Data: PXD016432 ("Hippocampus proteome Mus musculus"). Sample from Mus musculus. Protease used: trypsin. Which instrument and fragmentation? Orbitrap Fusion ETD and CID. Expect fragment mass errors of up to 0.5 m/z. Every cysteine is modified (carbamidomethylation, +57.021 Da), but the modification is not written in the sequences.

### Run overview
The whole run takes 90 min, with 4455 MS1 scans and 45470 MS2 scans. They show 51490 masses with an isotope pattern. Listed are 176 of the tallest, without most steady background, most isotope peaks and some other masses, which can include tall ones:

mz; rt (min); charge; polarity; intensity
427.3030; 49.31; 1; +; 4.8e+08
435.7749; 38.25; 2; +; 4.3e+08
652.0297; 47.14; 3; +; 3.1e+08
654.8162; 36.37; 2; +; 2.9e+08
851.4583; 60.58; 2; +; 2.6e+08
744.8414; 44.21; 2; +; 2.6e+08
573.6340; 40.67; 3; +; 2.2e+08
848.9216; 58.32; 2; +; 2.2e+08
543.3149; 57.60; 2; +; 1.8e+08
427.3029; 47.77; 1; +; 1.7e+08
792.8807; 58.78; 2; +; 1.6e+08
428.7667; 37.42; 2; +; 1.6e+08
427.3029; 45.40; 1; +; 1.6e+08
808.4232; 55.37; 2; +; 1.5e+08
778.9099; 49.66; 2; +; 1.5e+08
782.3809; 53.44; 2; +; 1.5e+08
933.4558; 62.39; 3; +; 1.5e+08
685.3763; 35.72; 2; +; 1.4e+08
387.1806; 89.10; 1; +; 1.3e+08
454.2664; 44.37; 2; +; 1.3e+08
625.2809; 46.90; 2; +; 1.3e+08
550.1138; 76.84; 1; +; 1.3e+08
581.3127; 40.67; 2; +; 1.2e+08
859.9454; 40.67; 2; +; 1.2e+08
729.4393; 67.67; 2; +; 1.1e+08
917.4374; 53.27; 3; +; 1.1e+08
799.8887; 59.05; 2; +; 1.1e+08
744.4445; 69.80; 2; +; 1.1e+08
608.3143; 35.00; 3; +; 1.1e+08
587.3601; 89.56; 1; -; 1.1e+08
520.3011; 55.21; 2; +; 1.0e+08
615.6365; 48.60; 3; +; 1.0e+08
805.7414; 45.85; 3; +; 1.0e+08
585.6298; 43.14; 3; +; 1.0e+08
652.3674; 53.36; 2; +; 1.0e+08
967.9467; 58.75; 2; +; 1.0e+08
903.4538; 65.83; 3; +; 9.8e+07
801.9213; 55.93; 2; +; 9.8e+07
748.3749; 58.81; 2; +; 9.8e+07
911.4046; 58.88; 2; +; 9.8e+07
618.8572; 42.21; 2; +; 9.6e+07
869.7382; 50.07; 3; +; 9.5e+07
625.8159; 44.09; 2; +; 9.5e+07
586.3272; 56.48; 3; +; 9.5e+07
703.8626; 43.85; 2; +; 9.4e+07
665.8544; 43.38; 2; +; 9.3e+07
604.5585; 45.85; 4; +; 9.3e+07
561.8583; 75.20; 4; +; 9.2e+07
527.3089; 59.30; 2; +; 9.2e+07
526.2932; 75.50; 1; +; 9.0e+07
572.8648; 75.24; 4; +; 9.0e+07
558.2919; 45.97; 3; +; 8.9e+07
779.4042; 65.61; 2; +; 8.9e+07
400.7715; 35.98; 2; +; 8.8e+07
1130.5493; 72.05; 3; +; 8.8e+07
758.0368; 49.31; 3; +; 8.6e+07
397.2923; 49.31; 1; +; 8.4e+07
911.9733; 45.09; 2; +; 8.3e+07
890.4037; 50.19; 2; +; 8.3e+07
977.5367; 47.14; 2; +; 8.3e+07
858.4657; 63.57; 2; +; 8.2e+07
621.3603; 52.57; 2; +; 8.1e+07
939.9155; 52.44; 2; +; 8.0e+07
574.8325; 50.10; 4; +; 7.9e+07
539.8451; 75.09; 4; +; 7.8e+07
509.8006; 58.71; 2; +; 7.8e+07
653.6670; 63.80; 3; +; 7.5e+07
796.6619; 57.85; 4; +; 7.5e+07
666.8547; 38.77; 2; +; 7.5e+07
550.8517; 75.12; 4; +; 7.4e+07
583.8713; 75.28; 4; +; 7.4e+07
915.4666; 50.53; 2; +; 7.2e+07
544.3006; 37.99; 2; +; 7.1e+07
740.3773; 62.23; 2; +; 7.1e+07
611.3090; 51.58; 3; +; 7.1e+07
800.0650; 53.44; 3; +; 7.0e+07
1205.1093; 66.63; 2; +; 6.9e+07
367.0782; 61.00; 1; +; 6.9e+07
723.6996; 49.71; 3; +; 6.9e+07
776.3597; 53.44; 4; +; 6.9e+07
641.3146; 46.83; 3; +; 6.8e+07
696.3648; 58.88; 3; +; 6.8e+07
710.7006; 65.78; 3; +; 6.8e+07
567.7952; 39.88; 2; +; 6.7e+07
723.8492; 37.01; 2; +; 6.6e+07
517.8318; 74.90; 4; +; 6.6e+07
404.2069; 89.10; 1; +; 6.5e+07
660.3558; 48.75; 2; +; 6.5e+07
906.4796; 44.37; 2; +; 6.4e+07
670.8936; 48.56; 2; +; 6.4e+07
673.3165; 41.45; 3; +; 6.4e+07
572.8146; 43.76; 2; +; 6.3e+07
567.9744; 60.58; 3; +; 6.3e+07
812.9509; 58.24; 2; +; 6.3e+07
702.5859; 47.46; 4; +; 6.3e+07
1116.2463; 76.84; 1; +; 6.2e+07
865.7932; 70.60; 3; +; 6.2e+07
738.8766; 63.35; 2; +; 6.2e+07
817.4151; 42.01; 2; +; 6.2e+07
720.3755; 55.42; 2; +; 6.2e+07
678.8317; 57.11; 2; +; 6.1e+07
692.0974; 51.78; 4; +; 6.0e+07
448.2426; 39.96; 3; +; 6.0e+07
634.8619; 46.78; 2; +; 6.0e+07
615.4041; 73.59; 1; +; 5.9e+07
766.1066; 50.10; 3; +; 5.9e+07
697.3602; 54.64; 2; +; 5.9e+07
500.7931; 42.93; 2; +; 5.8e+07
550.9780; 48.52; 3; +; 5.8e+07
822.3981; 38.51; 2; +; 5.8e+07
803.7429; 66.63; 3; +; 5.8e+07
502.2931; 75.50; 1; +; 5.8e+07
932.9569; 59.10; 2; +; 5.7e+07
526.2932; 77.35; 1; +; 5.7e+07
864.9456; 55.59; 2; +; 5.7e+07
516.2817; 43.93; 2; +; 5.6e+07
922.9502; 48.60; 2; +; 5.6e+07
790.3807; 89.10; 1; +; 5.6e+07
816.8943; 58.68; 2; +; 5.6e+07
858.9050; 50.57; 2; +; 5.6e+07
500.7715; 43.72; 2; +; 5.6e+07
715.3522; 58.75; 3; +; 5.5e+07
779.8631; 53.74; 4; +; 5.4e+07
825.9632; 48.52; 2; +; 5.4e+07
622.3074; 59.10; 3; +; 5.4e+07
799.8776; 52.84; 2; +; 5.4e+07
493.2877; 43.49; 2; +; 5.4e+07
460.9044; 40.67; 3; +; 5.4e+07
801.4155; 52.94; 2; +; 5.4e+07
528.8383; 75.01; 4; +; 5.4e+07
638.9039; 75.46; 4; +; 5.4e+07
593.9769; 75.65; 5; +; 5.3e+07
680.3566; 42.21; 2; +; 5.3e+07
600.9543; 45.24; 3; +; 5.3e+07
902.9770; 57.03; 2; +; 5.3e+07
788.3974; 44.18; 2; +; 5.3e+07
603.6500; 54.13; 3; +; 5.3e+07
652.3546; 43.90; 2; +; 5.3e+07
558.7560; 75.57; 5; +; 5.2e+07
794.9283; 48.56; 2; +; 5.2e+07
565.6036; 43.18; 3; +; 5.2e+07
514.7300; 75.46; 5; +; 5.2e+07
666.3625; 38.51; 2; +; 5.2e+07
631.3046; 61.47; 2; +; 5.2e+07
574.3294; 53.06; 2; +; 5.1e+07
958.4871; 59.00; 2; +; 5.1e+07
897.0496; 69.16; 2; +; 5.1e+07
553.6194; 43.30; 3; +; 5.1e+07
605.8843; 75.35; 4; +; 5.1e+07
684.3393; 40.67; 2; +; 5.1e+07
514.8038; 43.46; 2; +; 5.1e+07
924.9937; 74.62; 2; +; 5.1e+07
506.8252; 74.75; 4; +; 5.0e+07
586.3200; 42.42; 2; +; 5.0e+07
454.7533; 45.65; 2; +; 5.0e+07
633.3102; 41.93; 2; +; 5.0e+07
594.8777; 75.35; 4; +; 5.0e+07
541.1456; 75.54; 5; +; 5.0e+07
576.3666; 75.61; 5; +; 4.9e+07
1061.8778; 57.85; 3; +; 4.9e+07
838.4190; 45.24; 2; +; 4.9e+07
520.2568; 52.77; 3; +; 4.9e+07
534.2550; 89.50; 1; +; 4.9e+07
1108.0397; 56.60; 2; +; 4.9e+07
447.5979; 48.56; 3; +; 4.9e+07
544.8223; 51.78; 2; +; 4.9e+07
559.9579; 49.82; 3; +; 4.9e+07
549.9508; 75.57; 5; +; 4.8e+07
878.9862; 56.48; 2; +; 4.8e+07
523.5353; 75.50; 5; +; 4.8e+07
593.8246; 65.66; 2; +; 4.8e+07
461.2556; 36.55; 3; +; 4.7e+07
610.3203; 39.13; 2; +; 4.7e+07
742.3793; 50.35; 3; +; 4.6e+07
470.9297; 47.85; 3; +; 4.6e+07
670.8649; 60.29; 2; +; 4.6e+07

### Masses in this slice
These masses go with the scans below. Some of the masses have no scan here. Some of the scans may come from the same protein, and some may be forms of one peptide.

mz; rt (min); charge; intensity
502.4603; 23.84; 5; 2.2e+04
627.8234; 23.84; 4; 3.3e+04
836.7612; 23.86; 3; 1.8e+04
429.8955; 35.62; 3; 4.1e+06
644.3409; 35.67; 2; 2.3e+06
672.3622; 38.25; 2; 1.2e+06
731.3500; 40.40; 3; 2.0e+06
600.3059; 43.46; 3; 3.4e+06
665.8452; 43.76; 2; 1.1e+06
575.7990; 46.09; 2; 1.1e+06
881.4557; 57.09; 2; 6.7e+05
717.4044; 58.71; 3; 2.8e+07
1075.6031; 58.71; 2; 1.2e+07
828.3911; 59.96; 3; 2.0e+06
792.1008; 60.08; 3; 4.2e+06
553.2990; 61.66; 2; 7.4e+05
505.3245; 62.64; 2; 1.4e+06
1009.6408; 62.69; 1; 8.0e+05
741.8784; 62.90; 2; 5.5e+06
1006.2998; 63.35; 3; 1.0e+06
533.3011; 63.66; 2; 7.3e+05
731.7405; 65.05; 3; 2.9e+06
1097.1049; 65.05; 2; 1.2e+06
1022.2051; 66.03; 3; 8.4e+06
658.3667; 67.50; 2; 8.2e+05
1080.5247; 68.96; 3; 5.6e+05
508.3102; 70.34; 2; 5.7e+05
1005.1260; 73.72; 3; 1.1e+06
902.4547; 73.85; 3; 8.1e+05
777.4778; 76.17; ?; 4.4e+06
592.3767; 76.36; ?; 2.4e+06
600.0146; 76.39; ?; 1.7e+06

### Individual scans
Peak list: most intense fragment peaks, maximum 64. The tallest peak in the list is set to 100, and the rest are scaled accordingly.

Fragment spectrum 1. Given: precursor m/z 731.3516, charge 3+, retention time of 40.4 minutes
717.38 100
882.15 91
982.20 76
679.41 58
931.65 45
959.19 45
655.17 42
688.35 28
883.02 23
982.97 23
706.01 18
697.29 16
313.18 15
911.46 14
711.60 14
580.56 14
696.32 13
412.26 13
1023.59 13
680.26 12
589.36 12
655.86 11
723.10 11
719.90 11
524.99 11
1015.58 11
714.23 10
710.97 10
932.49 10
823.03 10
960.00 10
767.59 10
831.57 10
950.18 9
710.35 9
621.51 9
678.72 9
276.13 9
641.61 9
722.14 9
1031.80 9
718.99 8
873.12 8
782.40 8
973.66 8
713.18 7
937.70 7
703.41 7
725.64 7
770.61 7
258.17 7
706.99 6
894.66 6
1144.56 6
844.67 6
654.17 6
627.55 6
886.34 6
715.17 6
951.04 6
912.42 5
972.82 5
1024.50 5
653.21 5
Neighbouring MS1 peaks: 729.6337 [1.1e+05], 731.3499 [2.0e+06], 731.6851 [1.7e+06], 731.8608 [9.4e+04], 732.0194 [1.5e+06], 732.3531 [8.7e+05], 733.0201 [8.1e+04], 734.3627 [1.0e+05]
Fragment annotation: 276.13 -> y2 +EK | 653.21 -> y5 +TFE | 782.40 -> y6 +E | 911.46 -> y7 +E | 524.99 -> y8^2 +H | 589.36 -> y9^2 +E | 654.17 -> y10^2 +E | 703.41 -> y11^2 +V | 767.59 -> y12^2 +K | 831.57 -> y13^2 +Q | 882.15 -> y14^2 +T | 931.65 -> y15^2 +V | 621.51 -> y15^3 | 982.20 -> y16^2 +T | 655.17 -> y16^3 | 1031.80 -> y17^2 +V | 688.35 -> y17^3 | 1015.58 -> b9 | 1144.56 -> b10 +E | 641.61 -> b11^2 +H | 706.01 -> b12^2 +E | 770.61 -> b13^2 +E | 894.66 -> b15^2 +TF | 959.19 -> b16^2 +E | 1023.59 -> b17^2 +E | 258.17 -> y2-18 | 313.18 -> b3-18 | 412.26 -> b4-18 | 950.18 -> b16-18^2 | 725.64 -> parent-18^3 | 912.42 -> y7 13C
Potential peptides:
- (+43.01)-SVTVTQKVEEHEETFEEK (prob. 85%)
- none of these (prob. 15%)
Protein: Neurofilament medium polypeptide (Nefm, P08553)

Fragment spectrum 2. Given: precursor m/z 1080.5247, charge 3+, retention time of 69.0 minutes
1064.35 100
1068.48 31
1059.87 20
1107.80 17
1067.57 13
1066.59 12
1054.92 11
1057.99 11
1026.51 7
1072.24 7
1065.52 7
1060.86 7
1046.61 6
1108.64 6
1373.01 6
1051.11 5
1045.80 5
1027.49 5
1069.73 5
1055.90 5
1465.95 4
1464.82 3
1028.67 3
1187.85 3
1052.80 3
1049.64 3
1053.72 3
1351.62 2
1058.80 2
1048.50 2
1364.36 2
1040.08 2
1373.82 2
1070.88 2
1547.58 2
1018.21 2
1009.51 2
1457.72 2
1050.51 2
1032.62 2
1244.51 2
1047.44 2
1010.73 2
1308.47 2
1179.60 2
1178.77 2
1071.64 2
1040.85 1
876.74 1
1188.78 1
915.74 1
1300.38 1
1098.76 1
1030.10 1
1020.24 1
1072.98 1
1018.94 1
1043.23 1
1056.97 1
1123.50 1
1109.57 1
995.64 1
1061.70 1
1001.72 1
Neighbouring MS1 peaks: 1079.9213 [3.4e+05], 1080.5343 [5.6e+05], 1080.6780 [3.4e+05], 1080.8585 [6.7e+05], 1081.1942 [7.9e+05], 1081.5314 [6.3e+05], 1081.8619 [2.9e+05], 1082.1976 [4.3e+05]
Fragment annotation: 1051.11 -> y16^2 | 1107.80 -> y17^2 +L | 1026.51 -> b8 | 1066.59 -> b17^2 | 1187.85 -> b19^2 +LE | 1465.95 -> b23^2 | 1057.99 -> b17-17^2 or b17-18^2 | 1027.49 -> b8 13C
Potential peptides:
- (+43.01)-LRPEMLQDLRENTEFSELELQEWYK (prob. 75%)
- none of these (prob. 25%)
Protein: Neuron-specific calcium-binding protein hippocalcin (Hpca, P84075), if the peptide is right

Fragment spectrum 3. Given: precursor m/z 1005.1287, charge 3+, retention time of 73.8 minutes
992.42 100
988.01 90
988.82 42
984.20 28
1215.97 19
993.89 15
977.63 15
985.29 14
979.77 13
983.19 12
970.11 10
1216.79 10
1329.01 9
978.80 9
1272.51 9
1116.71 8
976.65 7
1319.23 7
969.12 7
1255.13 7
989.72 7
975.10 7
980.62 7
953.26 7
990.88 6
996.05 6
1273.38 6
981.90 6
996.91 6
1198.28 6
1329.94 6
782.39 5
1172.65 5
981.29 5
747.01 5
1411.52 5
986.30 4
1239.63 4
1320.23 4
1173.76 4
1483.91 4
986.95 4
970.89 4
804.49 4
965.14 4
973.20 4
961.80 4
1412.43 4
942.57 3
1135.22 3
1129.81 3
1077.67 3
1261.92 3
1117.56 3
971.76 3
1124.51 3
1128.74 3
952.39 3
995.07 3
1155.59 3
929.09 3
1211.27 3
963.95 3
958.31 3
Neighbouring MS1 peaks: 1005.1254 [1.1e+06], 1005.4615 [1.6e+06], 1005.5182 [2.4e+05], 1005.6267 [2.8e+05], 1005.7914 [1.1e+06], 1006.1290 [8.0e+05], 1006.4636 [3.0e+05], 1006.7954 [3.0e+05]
Fragment annotation: 747.01 -> y12^2 | 804.49 -> y13^2 +D | 1116.71 -> y19^2 | 1255.13 -> y21^2 +NY | 1319.23 -> y22^2 +Q | 782.39 -> b6 | 1077.67 -> b9 +PVV
Potential peptides:
- (+43.01)-SFVQNYPVVSIEDPFDQDDWGAWQK (prob. 35%)
- none of these (prob. 65%)
Protein: Alpha-enolase (Eno1, P17182), if the peptide is right

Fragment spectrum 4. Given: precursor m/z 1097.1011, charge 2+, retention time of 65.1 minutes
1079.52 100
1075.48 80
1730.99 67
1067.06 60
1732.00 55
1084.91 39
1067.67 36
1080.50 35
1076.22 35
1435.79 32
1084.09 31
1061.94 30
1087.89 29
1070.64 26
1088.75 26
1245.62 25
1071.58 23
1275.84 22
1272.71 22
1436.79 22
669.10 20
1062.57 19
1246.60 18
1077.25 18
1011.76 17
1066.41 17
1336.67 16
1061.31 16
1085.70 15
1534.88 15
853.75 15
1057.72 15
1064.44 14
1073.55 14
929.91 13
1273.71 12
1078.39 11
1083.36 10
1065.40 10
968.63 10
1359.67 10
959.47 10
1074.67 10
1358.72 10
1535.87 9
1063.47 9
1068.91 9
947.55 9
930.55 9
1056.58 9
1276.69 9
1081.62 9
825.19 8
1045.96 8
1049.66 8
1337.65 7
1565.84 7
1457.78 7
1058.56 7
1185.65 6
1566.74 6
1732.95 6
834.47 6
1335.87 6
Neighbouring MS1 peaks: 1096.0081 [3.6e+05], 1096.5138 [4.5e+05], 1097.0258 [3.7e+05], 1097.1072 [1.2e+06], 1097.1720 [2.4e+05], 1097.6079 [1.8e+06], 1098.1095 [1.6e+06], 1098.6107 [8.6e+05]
Fragment annotation: 1185.65 -> y11 | 1272.71 -> y12 +S | 1435.79 -> y13 +Y | 1534.88 -> y14 +V | 1730.99 -> y16 +PV | 1011.76 -> y18^2 +YK | 1336.67 -> b11 | 1087.89 -> parent-18^2 | 1273.71 -> y12 13C | 1337.65 -> b11 13C | 1436.79 -> y13 13C | 1535.87 -> y14 13C | 1732.00 -> y16 13C
Potential peptides:
- (+43.01)-QYKPVVYSNTIQSLAAIVR (prob. 90%)
Protein: Guanine nucleotide-binding protein G(o) subunit alpha (Gnao1, P18872)

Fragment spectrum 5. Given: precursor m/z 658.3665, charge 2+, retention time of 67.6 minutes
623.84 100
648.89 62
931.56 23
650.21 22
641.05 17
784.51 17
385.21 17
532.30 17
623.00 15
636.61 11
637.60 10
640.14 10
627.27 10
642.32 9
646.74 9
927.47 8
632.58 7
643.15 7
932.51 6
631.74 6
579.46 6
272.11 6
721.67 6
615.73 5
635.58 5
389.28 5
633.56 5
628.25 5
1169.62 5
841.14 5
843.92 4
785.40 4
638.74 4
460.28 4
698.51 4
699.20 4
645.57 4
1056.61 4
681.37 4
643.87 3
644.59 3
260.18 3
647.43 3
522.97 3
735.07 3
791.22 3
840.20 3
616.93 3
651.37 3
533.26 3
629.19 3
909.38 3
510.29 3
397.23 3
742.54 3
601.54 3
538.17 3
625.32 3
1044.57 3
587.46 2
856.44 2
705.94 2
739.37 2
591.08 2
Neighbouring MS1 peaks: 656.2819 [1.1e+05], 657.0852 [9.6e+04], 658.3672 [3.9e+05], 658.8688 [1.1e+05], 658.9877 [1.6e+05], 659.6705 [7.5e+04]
Fragment annotation: 260.18 -> y2 +LK | 389.28 -> y3 +E | 460.28 -> y4 +A | 784.51 -> y7 +QPV | 931.56 -> y8 +F | 1044.57 -> y9 +L | 272.11 -> b2 +(+43.01)-DL | 385.21 -> b3 +L | 532.30 -> b4 +F | 856.44 -> b7 +QPV | 927.47 -> b8 +A | 1056.61 -> b9 +E | 1169.62 -> b10 +L | 642.32 -> b5-18 | 739.37 -> b6-18 | 648.89 -> parent-18^2 | 650.21 -> parent-17^2 | 533.26 -> b4 13C | 785.40 -> y7 13C | 932.51 -> y8 13C
Potential peptides:
- (+43.01)-DLLFQPVAELK (prob. 85%)
- none of these (prob. 15%)
Protein: ATP-dependent 6-phosphofructokinase, platelet type (Pfkp, Q9WUA3)

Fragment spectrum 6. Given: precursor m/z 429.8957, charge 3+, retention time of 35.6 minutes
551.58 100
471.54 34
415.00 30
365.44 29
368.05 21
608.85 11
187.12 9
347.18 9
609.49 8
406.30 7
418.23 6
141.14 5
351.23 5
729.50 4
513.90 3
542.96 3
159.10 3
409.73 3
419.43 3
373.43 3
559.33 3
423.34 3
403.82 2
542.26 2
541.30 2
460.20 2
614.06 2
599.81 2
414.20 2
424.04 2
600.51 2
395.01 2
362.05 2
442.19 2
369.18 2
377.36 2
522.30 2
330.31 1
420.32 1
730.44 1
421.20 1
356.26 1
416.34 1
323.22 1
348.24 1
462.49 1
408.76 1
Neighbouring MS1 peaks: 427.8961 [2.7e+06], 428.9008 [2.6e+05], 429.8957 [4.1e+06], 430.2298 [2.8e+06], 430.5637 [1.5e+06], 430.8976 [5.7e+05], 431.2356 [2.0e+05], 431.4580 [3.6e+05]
Fragment annotation: 729.50 -> y6 | 365.44 -> y6^2 | 415.00 -> y7^2 +V | 471.54 -> y8^2 +L | 551.58 -> y9^2 +C | 368.05 -> y9^3 | 608.85 -> y10^2 +D | 187.12 -> b2 +AD | 347.18 -> b3 +C | 460.20 -> b4 +L | 559.33 -> b5 +V | 541.30 -> b5-18 | 159.10 -> a2 | 730.44 -> y6 13C
Potential peptides:
- ADCLVPSEIRK (prob. 99%)
Protein: Septin-5 (Septin5, Q9Z2Q6)

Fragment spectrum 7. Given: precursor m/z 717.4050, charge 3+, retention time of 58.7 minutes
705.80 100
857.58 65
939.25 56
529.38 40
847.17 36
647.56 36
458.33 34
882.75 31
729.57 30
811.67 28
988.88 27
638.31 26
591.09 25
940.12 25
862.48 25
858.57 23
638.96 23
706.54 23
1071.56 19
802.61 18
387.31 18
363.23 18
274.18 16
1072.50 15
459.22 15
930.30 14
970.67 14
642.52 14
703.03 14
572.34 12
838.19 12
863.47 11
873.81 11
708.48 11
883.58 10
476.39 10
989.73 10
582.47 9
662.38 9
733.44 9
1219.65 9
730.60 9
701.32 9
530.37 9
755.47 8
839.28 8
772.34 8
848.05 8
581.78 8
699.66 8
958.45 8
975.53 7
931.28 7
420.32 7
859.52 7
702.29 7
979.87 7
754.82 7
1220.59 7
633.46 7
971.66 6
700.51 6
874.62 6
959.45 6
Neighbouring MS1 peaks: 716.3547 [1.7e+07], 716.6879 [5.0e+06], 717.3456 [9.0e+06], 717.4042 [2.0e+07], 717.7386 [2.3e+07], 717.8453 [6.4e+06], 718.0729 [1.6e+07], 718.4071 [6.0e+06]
Fragment annotation: 274.18 -> y2 +VR | 387.31 -> y3 +I | 458.33 -> y4 +A | 529.38 -> y5 +A | 642.52 -> y6 +L | 729.57 -> y7 +S | 857.58 -> y8 +Q | 970.67 -> y9 +I | 1071.56 -> y10 +T | 420.32 -> b3 +QYK | 591.09 -> b10^2 | 647.56 -> b11^2 +I | 754.82 -> b13^2 +QS | 811.67 -> b14^2 +L | 847.17 -> b15^2 +A | 882.75 -> b16^2 +A | 939.25 -> b17^2 +I | 988.88 -> b18^2 +V | 581.78 -> b10-18^2 | 802.61 -> b14-18^2 | 838.19 -> b15-18^2 | 930.30 -> y17^2 or b17-18^2 | 530.37 -> y5 13C | 730.60 -> y7 13C | 858.57 -> y8 13C | 971.66 -> y9 13C | 1072.50 -> y10 13C
Potential peptides:
- QYKPVVYSNTIQSLAAIVR (prob. 99%)
Protein: Guanine nucleotide-binding protein G(o) subunit alpha (Gnao1, P18872)

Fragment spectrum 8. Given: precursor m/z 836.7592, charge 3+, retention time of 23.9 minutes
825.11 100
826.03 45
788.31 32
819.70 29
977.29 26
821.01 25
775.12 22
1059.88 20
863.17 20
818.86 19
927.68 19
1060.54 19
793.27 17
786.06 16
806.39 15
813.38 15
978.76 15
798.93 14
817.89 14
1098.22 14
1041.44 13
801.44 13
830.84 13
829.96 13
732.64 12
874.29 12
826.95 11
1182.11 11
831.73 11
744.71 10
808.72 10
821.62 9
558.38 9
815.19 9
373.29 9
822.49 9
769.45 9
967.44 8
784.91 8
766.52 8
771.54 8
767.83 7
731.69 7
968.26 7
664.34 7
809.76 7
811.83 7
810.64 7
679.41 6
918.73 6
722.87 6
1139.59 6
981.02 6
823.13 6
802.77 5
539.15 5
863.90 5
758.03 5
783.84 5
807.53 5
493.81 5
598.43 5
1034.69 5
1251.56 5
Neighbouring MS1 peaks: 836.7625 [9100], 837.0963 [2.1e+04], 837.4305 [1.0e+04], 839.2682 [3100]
Fragment annotation: 373.29 -> y3 +PEK | 558.38 -> y5 +GK | 664.34 -> y12^2 | 806.39 -> y15^2 +PGE | 863.17 -> y17^2 +GG | 927.68 -> y18^2 +E | 977.29 -> y19^2 +V | 1041.44 -> y20^2 +E | 1098.22 -> y21^2 +L | 732.64 -> y21^3 | 775.12 -> y22^3 +K | 818.86 -> b16^2 | 788.31 -> b23^3 | 766.52 -> b7-18 | 830.84 -> parent-18^3
Potential peptides:
- QGKLEVEGGPGEQAQQKGEGKPEK (prob. 90%)
Protein: Transcription elongation factor A protein-like 5 (Tceal5, Q8CCT4)

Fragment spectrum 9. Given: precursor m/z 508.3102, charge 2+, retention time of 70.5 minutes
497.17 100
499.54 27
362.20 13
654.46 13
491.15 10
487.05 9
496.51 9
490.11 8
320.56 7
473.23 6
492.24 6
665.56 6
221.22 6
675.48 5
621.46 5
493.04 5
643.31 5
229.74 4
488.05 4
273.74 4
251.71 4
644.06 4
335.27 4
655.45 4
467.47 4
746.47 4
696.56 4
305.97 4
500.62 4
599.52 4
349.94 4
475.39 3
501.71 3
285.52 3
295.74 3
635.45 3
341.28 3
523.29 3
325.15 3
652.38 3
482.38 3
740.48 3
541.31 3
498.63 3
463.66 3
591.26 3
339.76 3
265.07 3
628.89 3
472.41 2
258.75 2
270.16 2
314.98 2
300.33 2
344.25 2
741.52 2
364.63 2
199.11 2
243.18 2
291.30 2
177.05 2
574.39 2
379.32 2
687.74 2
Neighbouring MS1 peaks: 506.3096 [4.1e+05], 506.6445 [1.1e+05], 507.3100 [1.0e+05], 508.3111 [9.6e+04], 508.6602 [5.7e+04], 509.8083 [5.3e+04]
Fragment annotation: 362.20 -> y3 +SQK | 475.39 -> y4 +L | 574.39 -> y5 +V | 675.48 -> y6 +T | 746.47 -> y7 +A | 270.16 -> b2 +(+43.01)-LL | 341.28 -> b3 +A | 541.31 -> b5 +TV | 654.46 -> b6 +L | 499.54 -> parent-18^2 | 655.45 -> b6 13C
Potential peptides:
- (+43.01)-LLATVLSQK (prob. 90%)
Protein: Caskin-1 (Caskin1, Q6P9K8)

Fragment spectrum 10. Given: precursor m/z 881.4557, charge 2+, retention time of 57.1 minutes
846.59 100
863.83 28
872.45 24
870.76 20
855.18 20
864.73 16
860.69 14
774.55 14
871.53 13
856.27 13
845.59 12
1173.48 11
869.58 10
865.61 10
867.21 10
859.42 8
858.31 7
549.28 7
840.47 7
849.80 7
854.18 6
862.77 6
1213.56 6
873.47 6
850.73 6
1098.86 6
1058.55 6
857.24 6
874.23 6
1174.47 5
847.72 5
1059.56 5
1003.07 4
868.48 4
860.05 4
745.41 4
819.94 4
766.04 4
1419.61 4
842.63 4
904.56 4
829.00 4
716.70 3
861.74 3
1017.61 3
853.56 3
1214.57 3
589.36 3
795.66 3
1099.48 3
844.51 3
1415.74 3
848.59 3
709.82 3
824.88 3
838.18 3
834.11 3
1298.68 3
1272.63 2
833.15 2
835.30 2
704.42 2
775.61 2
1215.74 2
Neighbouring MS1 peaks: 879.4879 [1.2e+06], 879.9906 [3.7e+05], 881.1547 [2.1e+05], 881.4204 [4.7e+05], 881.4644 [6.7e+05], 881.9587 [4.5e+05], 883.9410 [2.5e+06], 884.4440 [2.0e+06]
Fragment annotation: 904.56 -> y9 | 1017.61 -> y10 +I | 745.41 -> b7 | 858.31 -> b8 +I | 1415.74 -> b14 | 840.47 -> b8-18 | 1298.68 -> b13-18 | 872.45 -> parent-18^2
Potential peptides:
- (+43.01)-ESAPFAVIGSNTVVEAK (prob. 40%)
- none of these (prob. 60%)
Protein: Septin-5 (Septin5, Q9Z2Q6), if the peptide is right

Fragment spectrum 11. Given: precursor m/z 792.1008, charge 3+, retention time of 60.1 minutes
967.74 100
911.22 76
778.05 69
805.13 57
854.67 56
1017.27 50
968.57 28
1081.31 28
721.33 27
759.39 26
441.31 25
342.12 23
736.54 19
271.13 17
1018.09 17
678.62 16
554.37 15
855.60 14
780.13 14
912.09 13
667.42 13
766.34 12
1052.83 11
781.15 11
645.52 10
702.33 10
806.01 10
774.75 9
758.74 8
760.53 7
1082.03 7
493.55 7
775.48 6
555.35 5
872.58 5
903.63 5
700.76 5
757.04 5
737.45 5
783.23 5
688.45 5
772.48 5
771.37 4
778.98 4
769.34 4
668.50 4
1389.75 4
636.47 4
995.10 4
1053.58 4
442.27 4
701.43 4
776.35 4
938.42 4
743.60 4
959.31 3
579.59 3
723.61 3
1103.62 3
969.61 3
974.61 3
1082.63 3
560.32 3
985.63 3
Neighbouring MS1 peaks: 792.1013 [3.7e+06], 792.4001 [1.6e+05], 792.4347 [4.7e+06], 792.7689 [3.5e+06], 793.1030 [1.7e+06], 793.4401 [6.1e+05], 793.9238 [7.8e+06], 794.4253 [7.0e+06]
Fragment annotation: 560.32 -> y4 | 688.45 -> y5 +Q | 759.39 -> y6 +A | 872.58 -> y7 +I | 985.63 -> y8 +L | 636.47 -> y11^2 +NGD | 700.76 -> y12^2 +E | 736.54 -> y13^2 +A | 805.13 -> y14^2 +H | 854.67 -> y15^2 +V | 911.22 -> y16^2 +L | 967.74 -> y17^2 +I | 645.52 -> y17^3 | 1017.27 -> y18^2 +V | 678.62 -> y18^3 | 1052.83 -> y19^2 +A | 702.33 -> y19^3 | 1081.31 -> y20^2 +G | 721.33 -> y20^3 | 758.74 -> y21^3 +L | 271.13 -> b3 +(+43.01)-GLG | 342.12 -> b4 +A | 441.31 -> b5 +V | 554.37 -> b6 +I | 667.42 -> b7 +L | 766.34 -> b8 +V | 903.63 -> b9 +H | 974.61 -> b10 +A | 1103.62 -> b11 +E | 1389.75 -> b14 +NGD | 1082.63 -> y9-18 | 442.27 -> b5 13C | 555.35 -> b6 13C | 668.50 -> b7 13C | 760.53 -> y6 13C
Potential peptides:
- (+43.01)-GLGAVILVHAENGDLIAQEQKR (prob. 90%)
Protein: Dihydropyrimidinase-related protein 1 (Crmp1, P97427)

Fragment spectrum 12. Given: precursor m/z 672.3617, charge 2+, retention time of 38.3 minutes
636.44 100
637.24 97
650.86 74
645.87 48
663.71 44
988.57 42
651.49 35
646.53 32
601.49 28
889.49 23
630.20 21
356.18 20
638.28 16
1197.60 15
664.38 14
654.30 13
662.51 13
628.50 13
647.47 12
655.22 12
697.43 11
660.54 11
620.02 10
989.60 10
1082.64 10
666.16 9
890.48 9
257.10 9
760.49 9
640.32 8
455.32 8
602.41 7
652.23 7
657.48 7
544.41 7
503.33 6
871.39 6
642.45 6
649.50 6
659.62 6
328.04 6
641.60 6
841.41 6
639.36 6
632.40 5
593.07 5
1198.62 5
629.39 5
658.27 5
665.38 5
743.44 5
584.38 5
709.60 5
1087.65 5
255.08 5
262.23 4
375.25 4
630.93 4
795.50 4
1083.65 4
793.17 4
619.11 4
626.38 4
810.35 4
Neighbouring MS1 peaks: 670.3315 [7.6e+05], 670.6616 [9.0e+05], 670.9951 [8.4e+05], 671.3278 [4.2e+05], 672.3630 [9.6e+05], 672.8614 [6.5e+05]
Fragment annotation: 262.23 -> y2 +DK | 375.25 -> y3 +I | 503.33 -> y4 +K | 632.40 -> y5 +E | 760.49 -> y6 +Q | 889.49 -> y7 +E | 988.57 -> y8 +V | 1087.65 -> y9 +V | 544.41 -> y9^2 | 601.49 -> y10^2 +N | 257.10 -> b2 +(+43.01)-VN | 356.18 -> b3 +V | 455.32 -> b4 +V | 584.38 -> b5 +E | 841.41 -> b7 +QE | 1082.64 -> b9 +KI | 1197.60 -> b10 +D | 743.44 -> y6-17 | 871.39 -> y7-18 | 663.71 -> parent-18^2 | 890.48 -> y7 13C | 989.60 -> y8 13C | 1083.65 -> b9 13C | 1198.62 -> b10 13C
Potential peptides:
- (+43.01)-VNVVEQEKIDK (prob. 85%)
- none of these (prob. 15%)
Protein: Alpha-enolase (Eno1, P17182)

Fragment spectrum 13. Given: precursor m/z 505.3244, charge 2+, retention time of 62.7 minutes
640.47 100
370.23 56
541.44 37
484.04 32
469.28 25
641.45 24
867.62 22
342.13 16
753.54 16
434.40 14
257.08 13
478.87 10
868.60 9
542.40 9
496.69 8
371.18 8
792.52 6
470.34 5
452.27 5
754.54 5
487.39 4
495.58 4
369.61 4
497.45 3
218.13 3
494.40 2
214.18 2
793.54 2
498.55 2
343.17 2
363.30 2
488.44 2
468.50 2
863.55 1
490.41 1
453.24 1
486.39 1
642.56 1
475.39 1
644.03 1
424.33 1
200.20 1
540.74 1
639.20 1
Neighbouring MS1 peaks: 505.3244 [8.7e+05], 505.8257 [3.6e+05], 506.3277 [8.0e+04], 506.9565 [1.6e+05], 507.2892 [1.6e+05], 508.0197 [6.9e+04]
Fragment annotation: 218.13 -> y2 +AK | 541.44 -> y5 +PLI | 640.47 -> y6 +V | 753.54 -> y7 +I | 867.62 -> y8 +N | 434.40 -> y8^2 | 257.08 -> b2 +(+43.01)-VN | 370.23 -> b3 +I | 469.28 -> b4 +V | 792.52 -> b7 +PLI | 863.55 -> b8 +A | 452.27 -> b4-17 | 342.13 -> a3 | 371.18 -> b3 13C | 453.24 -> b4-17 13C | 470.34 -> b4 13C | 542.40 -> y5 13C | 641.45 -> y6 13C | 754.54 -> y7 13C | 793.54 -> b7 13C | 868.60 -> y8 13C
Potential peptides:
- (+43.01)-VNIVPLIAK (prob. 85%)
- none of these (prob. 15%)
Protein: Septin-5 (Septin5, Q9Z2Q6) (or a close relative)

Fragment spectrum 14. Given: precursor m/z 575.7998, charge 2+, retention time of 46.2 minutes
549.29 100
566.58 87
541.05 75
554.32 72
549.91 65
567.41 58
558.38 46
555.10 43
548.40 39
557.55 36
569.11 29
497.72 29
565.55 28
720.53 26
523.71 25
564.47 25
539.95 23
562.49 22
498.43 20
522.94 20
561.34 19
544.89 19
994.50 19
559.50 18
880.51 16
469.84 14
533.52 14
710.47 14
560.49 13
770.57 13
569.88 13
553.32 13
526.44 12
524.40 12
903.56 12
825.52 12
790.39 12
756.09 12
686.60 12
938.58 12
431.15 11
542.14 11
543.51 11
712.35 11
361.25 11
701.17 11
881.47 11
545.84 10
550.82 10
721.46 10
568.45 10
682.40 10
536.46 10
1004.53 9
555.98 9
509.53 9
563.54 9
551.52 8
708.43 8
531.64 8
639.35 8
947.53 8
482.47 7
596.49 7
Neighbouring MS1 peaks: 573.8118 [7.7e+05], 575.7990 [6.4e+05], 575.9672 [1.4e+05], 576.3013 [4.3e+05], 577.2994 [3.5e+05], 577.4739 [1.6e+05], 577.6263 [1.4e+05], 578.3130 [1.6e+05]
Fragment annotation: 361.25 -> y3 +ITK | 524.40 -> y4 +Y | 720.53 -> y6 +PV | 880.51 -> y7 +C | 994.50 -> y8 +N | 431.15 -> b3 +(+43.01)-INC | 790.39 -> b6 +PVY | 903.56 -> b7 +I | 1004.53 -> b8 +T | 566.58 -> parent-18^2 | 721.46 -> y6 13C | 881.47 -> y7 13C
Potential peptides:
- (+43.01)-INCPVYITK (prob. 75%)
- none of these (prob. 25%)
Protein: Dihydropyrimidinase-related protein 1 (Crmp1, P97427), if the peptide is right

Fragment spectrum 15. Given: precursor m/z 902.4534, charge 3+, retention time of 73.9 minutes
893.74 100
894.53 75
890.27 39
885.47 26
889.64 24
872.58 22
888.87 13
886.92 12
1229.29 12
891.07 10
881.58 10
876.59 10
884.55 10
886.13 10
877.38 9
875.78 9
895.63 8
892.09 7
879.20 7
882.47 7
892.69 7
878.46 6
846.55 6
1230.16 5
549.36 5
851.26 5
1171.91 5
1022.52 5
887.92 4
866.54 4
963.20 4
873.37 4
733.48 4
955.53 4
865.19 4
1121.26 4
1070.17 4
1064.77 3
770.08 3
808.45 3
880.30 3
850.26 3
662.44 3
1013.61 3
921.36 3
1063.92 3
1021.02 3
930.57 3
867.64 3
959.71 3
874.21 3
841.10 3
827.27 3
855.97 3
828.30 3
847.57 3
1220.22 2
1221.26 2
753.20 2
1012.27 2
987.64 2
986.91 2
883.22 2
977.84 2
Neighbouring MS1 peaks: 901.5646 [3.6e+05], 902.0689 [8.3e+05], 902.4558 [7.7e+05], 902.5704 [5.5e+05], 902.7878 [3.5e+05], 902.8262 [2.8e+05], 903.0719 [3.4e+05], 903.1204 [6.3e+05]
Fragment annotation: 549.36 -> y5 | 662.44 -> y6 +L | 733.48 -> y7 +A | 846.55 -> y8 +I | 959.71 -> y9 +I | 770.08 -> y13^2 | 963.20 -> y17^2 | 1121.26 -> y20^2 +NSD | 1229.29 -> y22^2 +DT | 847.57 -> y8 13C
Potential peptides:
- TFDTNSDGTIDFREFIIALSVTSR (prob. 90%)
Protein: Neuron-specific calcium-binding protein hippocalcin (Hpca, P84075) (or a close relative)

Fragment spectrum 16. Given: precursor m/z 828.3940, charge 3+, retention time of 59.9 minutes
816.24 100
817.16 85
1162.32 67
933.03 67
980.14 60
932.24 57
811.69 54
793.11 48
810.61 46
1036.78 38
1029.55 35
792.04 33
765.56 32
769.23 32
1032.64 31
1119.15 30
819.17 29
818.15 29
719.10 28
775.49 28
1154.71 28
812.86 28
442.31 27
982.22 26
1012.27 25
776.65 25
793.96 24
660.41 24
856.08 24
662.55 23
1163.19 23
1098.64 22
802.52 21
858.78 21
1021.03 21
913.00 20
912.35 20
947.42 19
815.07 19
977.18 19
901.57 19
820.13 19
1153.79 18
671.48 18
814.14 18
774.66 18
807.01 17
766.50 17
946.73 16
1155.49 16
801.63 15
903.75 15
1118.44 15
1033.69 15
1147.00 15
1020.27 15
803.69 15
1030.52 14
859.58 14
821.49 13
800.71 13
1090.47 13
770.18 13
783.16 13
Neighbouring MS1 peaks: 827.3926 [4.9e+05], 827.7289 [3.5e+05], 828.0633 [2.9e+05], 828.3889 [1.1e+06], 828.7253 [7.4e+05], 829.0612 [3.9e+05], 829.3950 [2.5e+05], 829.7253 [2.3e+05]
Fragment annotation: 901.57 -> y7 | 1029.55 -> y8 +Q | 792.04 -> b13^2 | 856.08 -> b14^2 +Q | 977.18 -> b16^2 +LE | 1098.64 -> b18^2 +NE | 660.41 -> y5 or b5 | 912.35 -> y15^2 or b15^2 | 1030.52 -> y8 13C
Potential peptides:
- (+43.01)-HNHDLSSYQDTIQQLENELR (prob. 60%)
- none of these (prob. 40%)
Protein: Neurofilament medium polypeptide (Nefm, P08553), if the peptide is right

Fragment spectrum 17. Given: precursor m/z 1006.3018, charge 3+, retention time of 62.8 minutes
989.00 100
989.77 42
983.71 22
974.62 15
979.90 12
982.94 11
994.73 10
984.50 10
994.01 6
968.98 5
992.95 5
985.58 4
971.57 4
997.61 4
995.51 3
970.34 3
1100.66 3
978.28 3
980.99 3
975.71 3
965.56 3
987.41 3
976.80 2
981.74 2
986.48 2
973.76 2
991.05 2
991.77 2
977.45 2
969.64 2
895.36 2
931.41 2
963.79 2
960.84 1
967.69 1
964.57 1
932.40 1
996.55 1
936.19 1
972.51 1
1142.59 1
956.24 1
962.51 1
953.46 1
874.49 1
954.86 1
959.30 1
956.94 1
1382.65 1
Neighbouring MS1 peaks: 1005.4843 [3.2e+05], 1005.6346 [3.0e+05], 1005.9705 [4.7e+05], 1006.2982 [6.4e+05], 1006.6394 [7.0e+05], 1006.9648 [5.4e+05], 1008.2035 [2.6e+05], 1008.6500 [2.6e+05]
Fragment annotation: nothing assigned
Potential peptides: unknown

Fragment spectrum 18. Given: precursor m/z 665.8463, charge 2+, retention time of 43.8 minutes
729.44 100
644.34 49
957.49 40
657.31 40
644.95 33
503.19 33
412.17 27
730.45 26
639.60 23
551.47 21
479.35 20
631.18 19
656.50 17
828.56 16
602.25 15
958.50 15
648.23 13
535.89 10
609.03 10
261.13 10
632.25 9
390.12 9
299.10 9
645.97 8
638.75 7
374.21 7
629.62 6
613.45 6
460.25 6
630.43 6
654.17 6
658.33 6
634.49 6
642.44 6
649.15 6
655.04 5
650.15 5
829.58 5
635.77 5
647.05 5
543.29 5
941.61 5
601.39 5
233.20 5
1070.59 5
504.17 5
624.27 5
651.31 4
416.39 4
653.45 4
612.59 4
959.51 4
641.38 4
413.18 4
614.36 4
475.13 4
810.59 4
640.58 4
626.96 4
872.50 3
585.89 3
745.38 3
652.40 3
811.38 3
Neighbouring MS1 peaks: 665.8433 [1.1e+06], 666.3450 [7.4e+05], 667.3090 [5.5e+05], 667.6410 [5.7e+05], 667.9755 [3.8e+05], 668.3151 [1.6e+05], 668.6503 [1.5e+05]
Relative to scan 6, the neutral mass is about 43.01 Da heavier. The peaks in common include that scan's y6, y9^2 and y10^2. Shifted by that mass: scan 6's b3 to 390.12, b4 to 503.19, b5 to 602.25.
Fragment annotation: 416.39 -> y3 +IRK | 729.44 -> y6 +PSE | 828.56 -> y7 +V | 941.61 -> y8 +L | 551.47 -> y9^2 +C | 609.03 -> y10^2 +D | 390.12 -> b3 +(+43.01)-ADC | 503.19 -> b4 +L | 602.25 -> b5 +V | 475.13 -> a4 | 657.31 -> parent-18^2 | 504.17 -> b4 13C | 730.45 -> y6 13C | 829.58 -> y7 13C
Potential peptides:
- (+43.01)-ADCLVPSEIRK (prob. 85%)
- none of these (prob. 15%)
Protein: Septin-5 (Septin5, Q9Z2Q6)

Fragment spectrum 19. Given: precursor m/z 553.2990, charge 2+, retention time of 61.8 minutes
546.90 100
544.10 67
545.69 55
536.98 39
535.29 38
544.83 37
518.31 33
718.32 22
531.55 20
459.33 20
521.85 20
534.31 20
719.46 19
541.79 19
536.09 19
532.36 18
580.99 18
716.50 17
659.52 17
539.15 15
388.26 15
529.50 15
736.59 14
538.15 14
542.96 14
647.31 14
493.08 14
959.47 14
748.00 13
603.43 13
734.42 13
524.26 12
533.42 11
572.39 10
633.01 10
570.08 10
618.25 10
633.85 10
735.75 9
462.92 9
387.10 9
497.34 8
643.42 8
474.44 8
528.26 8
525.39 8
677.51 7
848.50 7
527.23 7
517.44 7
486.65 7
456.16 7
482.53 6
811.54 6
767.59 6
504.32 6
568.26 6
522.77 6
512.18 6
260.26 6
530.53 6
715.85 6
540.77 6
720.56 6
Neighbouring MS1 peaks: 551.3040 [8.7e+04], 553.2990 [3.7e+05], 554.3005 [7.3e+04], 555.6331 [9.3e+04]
Fragment annotation: 260.26 -> y2 +LK | 388.26 -> y3 +Q | 459.33 -> y4 +A | 572.39 -> y5 +L | 719.46 -> y6 +F | 848.50 -> y7 +E | 474.44 -> y8^2 +V | 387.10 -> b3 +(+43.01)-DVE | 534.31 -> b4 +F | 647.31 -> b5 +L | 718.32 -> b6 +A | 959.47 -> b8 +QL | 544.10 -> parent-18^2 | 720.56 -> y6 13C
Potential peptides:
- (+43.01)-DVEFLAQLK (prob. 85%)
- none of these (prob. 15%)
Protein: Phosphatidylinositol 5-phosphate 4-kinase type-2 alpha (Pip4k2a, O70172) (or a close relative)

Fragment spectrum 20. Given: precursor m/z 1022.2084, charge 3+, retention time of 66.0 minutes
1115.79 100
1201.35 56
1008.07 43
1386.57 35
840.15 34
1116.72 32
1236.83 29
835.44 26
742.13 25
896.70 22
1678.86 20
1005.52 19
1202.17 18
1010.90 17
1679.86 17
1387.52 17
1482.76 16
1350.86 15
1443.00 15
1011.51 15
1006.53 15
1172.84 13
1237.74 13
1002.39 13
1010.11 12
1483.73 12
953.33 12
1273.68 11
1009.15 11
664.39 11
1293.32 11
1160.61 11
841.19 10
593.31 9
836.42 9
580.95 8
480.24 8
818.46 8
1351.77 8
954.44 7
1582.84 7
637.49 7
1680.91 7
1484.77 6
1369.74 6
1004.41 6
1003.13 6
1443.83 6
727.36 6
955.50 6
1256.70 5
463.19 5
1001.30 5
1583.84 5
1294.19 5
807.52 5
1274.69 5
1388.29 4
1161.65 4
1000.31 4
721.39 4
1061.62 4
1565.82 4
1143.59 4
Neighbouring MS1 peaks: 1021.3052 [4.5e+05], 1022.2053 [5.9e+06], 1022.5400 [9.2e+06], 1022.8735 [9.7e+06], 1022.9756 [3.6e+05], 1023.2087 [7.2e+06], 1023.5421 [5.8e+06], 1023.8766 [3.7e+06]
Fragment annotation: 727.36 -> y8 | 1482.76 -> y15 | 742.13 -> y15^2 | 1678.86 -> y17 +PV | 840.15 -> y17^2 | 896.70 -> y18^2 +L | 953.33 -> y19^2 +I | 1002.39 -> y20^2 +V | 1115.79 -> y22^2 +PE | 1172.84 -> y23^2 +N | 1201.35 -> y24^2 +G | 1236.83 -> y25^2 +A | 1293.32 -> y26^2 +L | 1350.86 -> y27^2 +D | 1386.57 -> y28^2 +A | 1443.00 -> y29^2 +I | 480.24 -> b4 | 593.31 -> b5 +L | 664.39 -> b6 +A | 721.39 -> b7 +G | 835.44 -> b8 +N | 1061.62 -> b10 +PE | 1160.61 -> b11 +V | 580.95 -> b11^2 | 1273.68 -> b12 +I | 637.49 -> b12^2 | 1582.84 -> b15 +LPV | 818.46 -> b8-17 | 1143.59 -> b11-17 | 1256.70 -> b12-17 | 1369.74 -> b13-17 | 1565.82 -> b15-17 | 836.42 -> b8 13C | 1161.65 -> b11 13C | 1274.69 -> b12 13C | 1583.84 -> b15 13C
Potential peptides:
- (+43.01)-HIADLAGNPEVILPVPAFNVINGGSHAGNK (prob. 80%)
- none of these (prob. 20%)
Protein: Alpha-enolase (Eno1, P17182), if the peptide is right

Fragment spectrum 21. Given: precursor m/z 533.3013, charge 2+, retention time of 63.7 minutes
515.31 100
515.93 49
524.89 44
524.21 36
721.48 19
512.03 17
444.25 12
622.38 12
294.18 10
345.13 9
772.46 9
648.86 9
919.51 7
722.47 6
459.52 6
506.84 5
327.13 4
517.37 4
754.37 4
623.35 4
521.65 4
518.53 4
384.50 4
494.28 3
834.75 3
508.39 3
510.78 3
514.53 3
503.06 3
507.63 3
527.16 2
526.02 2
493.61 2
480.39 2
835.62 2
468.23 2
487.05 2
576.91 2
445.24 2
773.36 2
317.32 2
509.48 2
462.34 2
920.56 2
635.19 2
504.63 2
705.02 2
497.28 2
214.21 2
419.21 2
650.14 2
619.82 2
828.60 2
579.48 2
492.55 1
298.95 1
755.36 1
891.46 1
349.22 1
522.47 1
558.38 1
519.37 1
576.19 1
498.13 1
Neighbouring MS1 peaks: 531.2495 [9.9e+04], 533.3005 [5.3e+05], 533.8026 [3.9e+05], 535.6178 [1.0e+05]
Fragment annotation: 294.18 -> y2 +FK | 508.39 -> y4 +TL | 622.38 -> y5 +N | 721.48 -> y6 +V | 345.13 -> b3 +(+43.01)-STL | 444.25 -> b4 +V | 772.46 -> b7 +NTL | 919.51 -> b8 +F | 327.13 -> b3-18 | 754.37 -> b7-18 | 524.21 -> parent-18^2 | 445.24 -> b4 13C | 623.35 -> y5 13C | 722.47 -> y6 13C | 773.36 -> b7 13C | 920.56 -> b8 13C
Potential peptides:
- (+43.01)-STLVNTLFK (prob. 90%)
Protein: Neuronal-specific septin-3 (Septin3, Q9Z1S5)

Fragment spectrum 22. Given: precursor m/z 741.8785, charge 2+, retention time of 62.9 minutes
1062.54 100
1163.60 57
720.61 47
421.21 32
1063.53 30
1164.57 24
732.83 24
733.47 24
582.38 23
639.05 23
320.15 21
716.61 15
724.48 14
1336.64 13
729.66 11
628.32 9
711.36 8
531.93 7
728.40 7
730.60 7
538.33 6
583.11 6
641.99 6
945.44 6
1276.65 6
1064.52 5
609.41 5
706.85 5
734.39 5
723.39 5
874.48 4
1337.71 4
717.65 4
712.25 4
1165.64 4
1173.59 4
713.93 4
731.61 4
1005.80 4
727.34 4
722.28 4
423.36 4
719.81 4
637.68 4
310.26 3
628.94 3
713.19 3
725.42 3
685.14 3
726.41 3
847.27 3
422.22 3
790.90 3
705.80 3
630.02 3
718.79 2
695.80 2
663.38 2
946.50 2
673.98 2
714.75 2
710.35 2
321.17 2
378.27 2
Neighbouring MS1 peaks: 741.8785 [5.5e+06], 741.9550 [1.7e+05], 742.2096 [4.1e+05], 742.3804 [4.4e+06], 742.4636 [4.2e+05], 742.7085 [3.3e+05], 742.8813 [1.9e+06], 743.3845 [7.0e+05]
Fragment annotation: 310.26 -> y2 +YK | 423.36 -> y3 +L | 538.33 -> y4 +D | 609.41 -> y5 +A | 1062.54 -> y9 | 1163.60 -> y10 +T | 582.38 -> y10^2 | 1276.65 -> y11 +I | 639.05 -> y11^2 | 320.15 -> b2 +(+43.01)-YI | 421.21 -> b3 +T | 874.48 -> b7 | 945.44 -> b8 +A | 1173.59 -> b10 +DL | 1336.64 -> b11 +Y | 732.83 -> parent-18^2 | 422.22 -> b3 13C | 946.50 -> b8 13C | 1063.53 -> y9 13C | 1164.57 -> y10 13C | 1337.71 -> b11 13C
Potential peptides:
- (+43.01)-YITPDQLADLYK (prob. 85%)
- none of these (prob. 15%)
Protein: Alpha-enolase (Eno1, P17182)

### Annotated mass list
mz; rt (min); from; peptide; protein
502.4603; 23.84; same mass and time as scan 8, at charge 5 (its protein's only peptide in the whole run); QGKLEVEGGPGEQAQQKGEGKPEK; Tceal5 (rests on one peptide)
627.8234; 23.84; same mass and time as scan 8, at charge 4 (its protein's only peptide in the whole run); QGKLEVEGGPGEQAQQKGEGKPEK; Tceal5 (rests on one peptide)
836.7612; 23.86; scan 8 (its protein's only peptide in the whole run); QGKLEVEGGPGEQAQQKGEGKPEK; Tceal5 (rests on one peptide)
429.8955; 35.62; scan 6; ADCLVPSEIRK; Septin5
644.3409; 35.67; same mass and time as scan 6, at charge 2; ADCLVPSEIRK; Septin5
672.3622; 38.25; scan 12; (+43.01)-VNVVEQEKIDK; Eno1
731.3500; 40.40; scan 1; (+43.01)-SVTVTQKVEEHEETFEEK; Nefm
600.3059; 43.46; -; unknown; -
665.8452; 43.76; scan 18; (+43.01)-ADCLVPSEIRK; Septin5
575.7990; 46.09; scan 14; (+43.01)-INCPVYITK (uncertain); Crmp1, if the peptide is right
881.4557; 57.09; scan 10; (+43.01)-ESAPFAVIGSNTVVEAK (only a guess); Septin5, if the peptide is right
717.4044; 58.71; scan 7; QYKPVVYSNTIQSLAAIVR; Gnao1
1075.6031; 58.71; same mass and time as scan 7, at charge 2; QYKPVVYSNTIQSLAAIVR; Gnao1
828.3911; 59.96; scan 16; (+43.01)-HNHDLSSYQDTIQQLENELR (uncertain); Nefm, if the peptide is right
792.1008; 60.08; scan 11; (+43.01)-GLGAVILVHAENGDLIAQEQKR; Crmp1
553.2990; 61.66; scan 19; (+43.01)-DVEFLAQLK; Pip4k2a (or a close relative)
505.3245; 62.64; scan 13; (+43.01)-VNIVPLIAK; Septin5 (or a close relative)
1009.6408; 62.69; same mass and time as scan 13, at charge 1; (+43.01)-VNIVPLIAK; Septin5 (or a close relative)
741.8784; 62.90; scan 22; (+43.01)-YITPDQLADLYK; Eno1
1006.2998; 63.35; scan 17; unknown; -
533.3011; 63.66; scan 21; (+43.01)-STLVNTLFK; Septin3
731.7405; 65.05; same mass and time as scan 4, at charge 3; (+43.01)-QYKPVVYSNTIQSLAAIVR; Gnao1
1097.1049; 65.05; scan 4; (+43.01)-QYKPVVYSNTIQSLAAIVR; Gnao1
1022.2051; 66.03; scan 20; (+43.01)-HIADLAGNPEVILPVPAFNVINGGSHAGNK (uncertain); Eno1, if the peptide is right
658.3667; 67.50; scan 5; (+43.01)-DLLFQPVAELK; Pfkp
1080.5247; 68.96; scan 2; (+43.01)-LRPEMLQDLRENTEFSELELQEWYK (uncertain); Hpca, if the peptide is right
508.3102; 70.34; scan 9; (+43.01)-LLATVLSQK; Caskin1
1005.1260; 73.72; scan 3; (+43.01)-SFVQNYPVVSIEDPFDQDDWGAWQK (only a guess); Eno1, if the peptide is right
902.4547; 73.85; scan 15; TFDTNSDGTIDFREFIIALSVTSR; Hpca (or a close relative)
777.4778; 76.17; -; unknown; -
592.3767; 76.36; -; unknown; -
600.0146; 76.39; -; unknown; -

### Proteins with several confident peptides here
- Scans 6, 13 and 18: 2 peptides of Septin-5 (Septin5, Q9Z2Q6). These scans cover residues 182-201 of its 369 residues. 1 of the peptides could also come from a close relative. Scan 10 may belong here too.
- Scans 12 and 22: 2 peptides of Alpha-enolase (Eno1, P17182). These scans cover residues 82-92 and 270-281 of its 434 residues. Scans 3 and 20 may belong here too.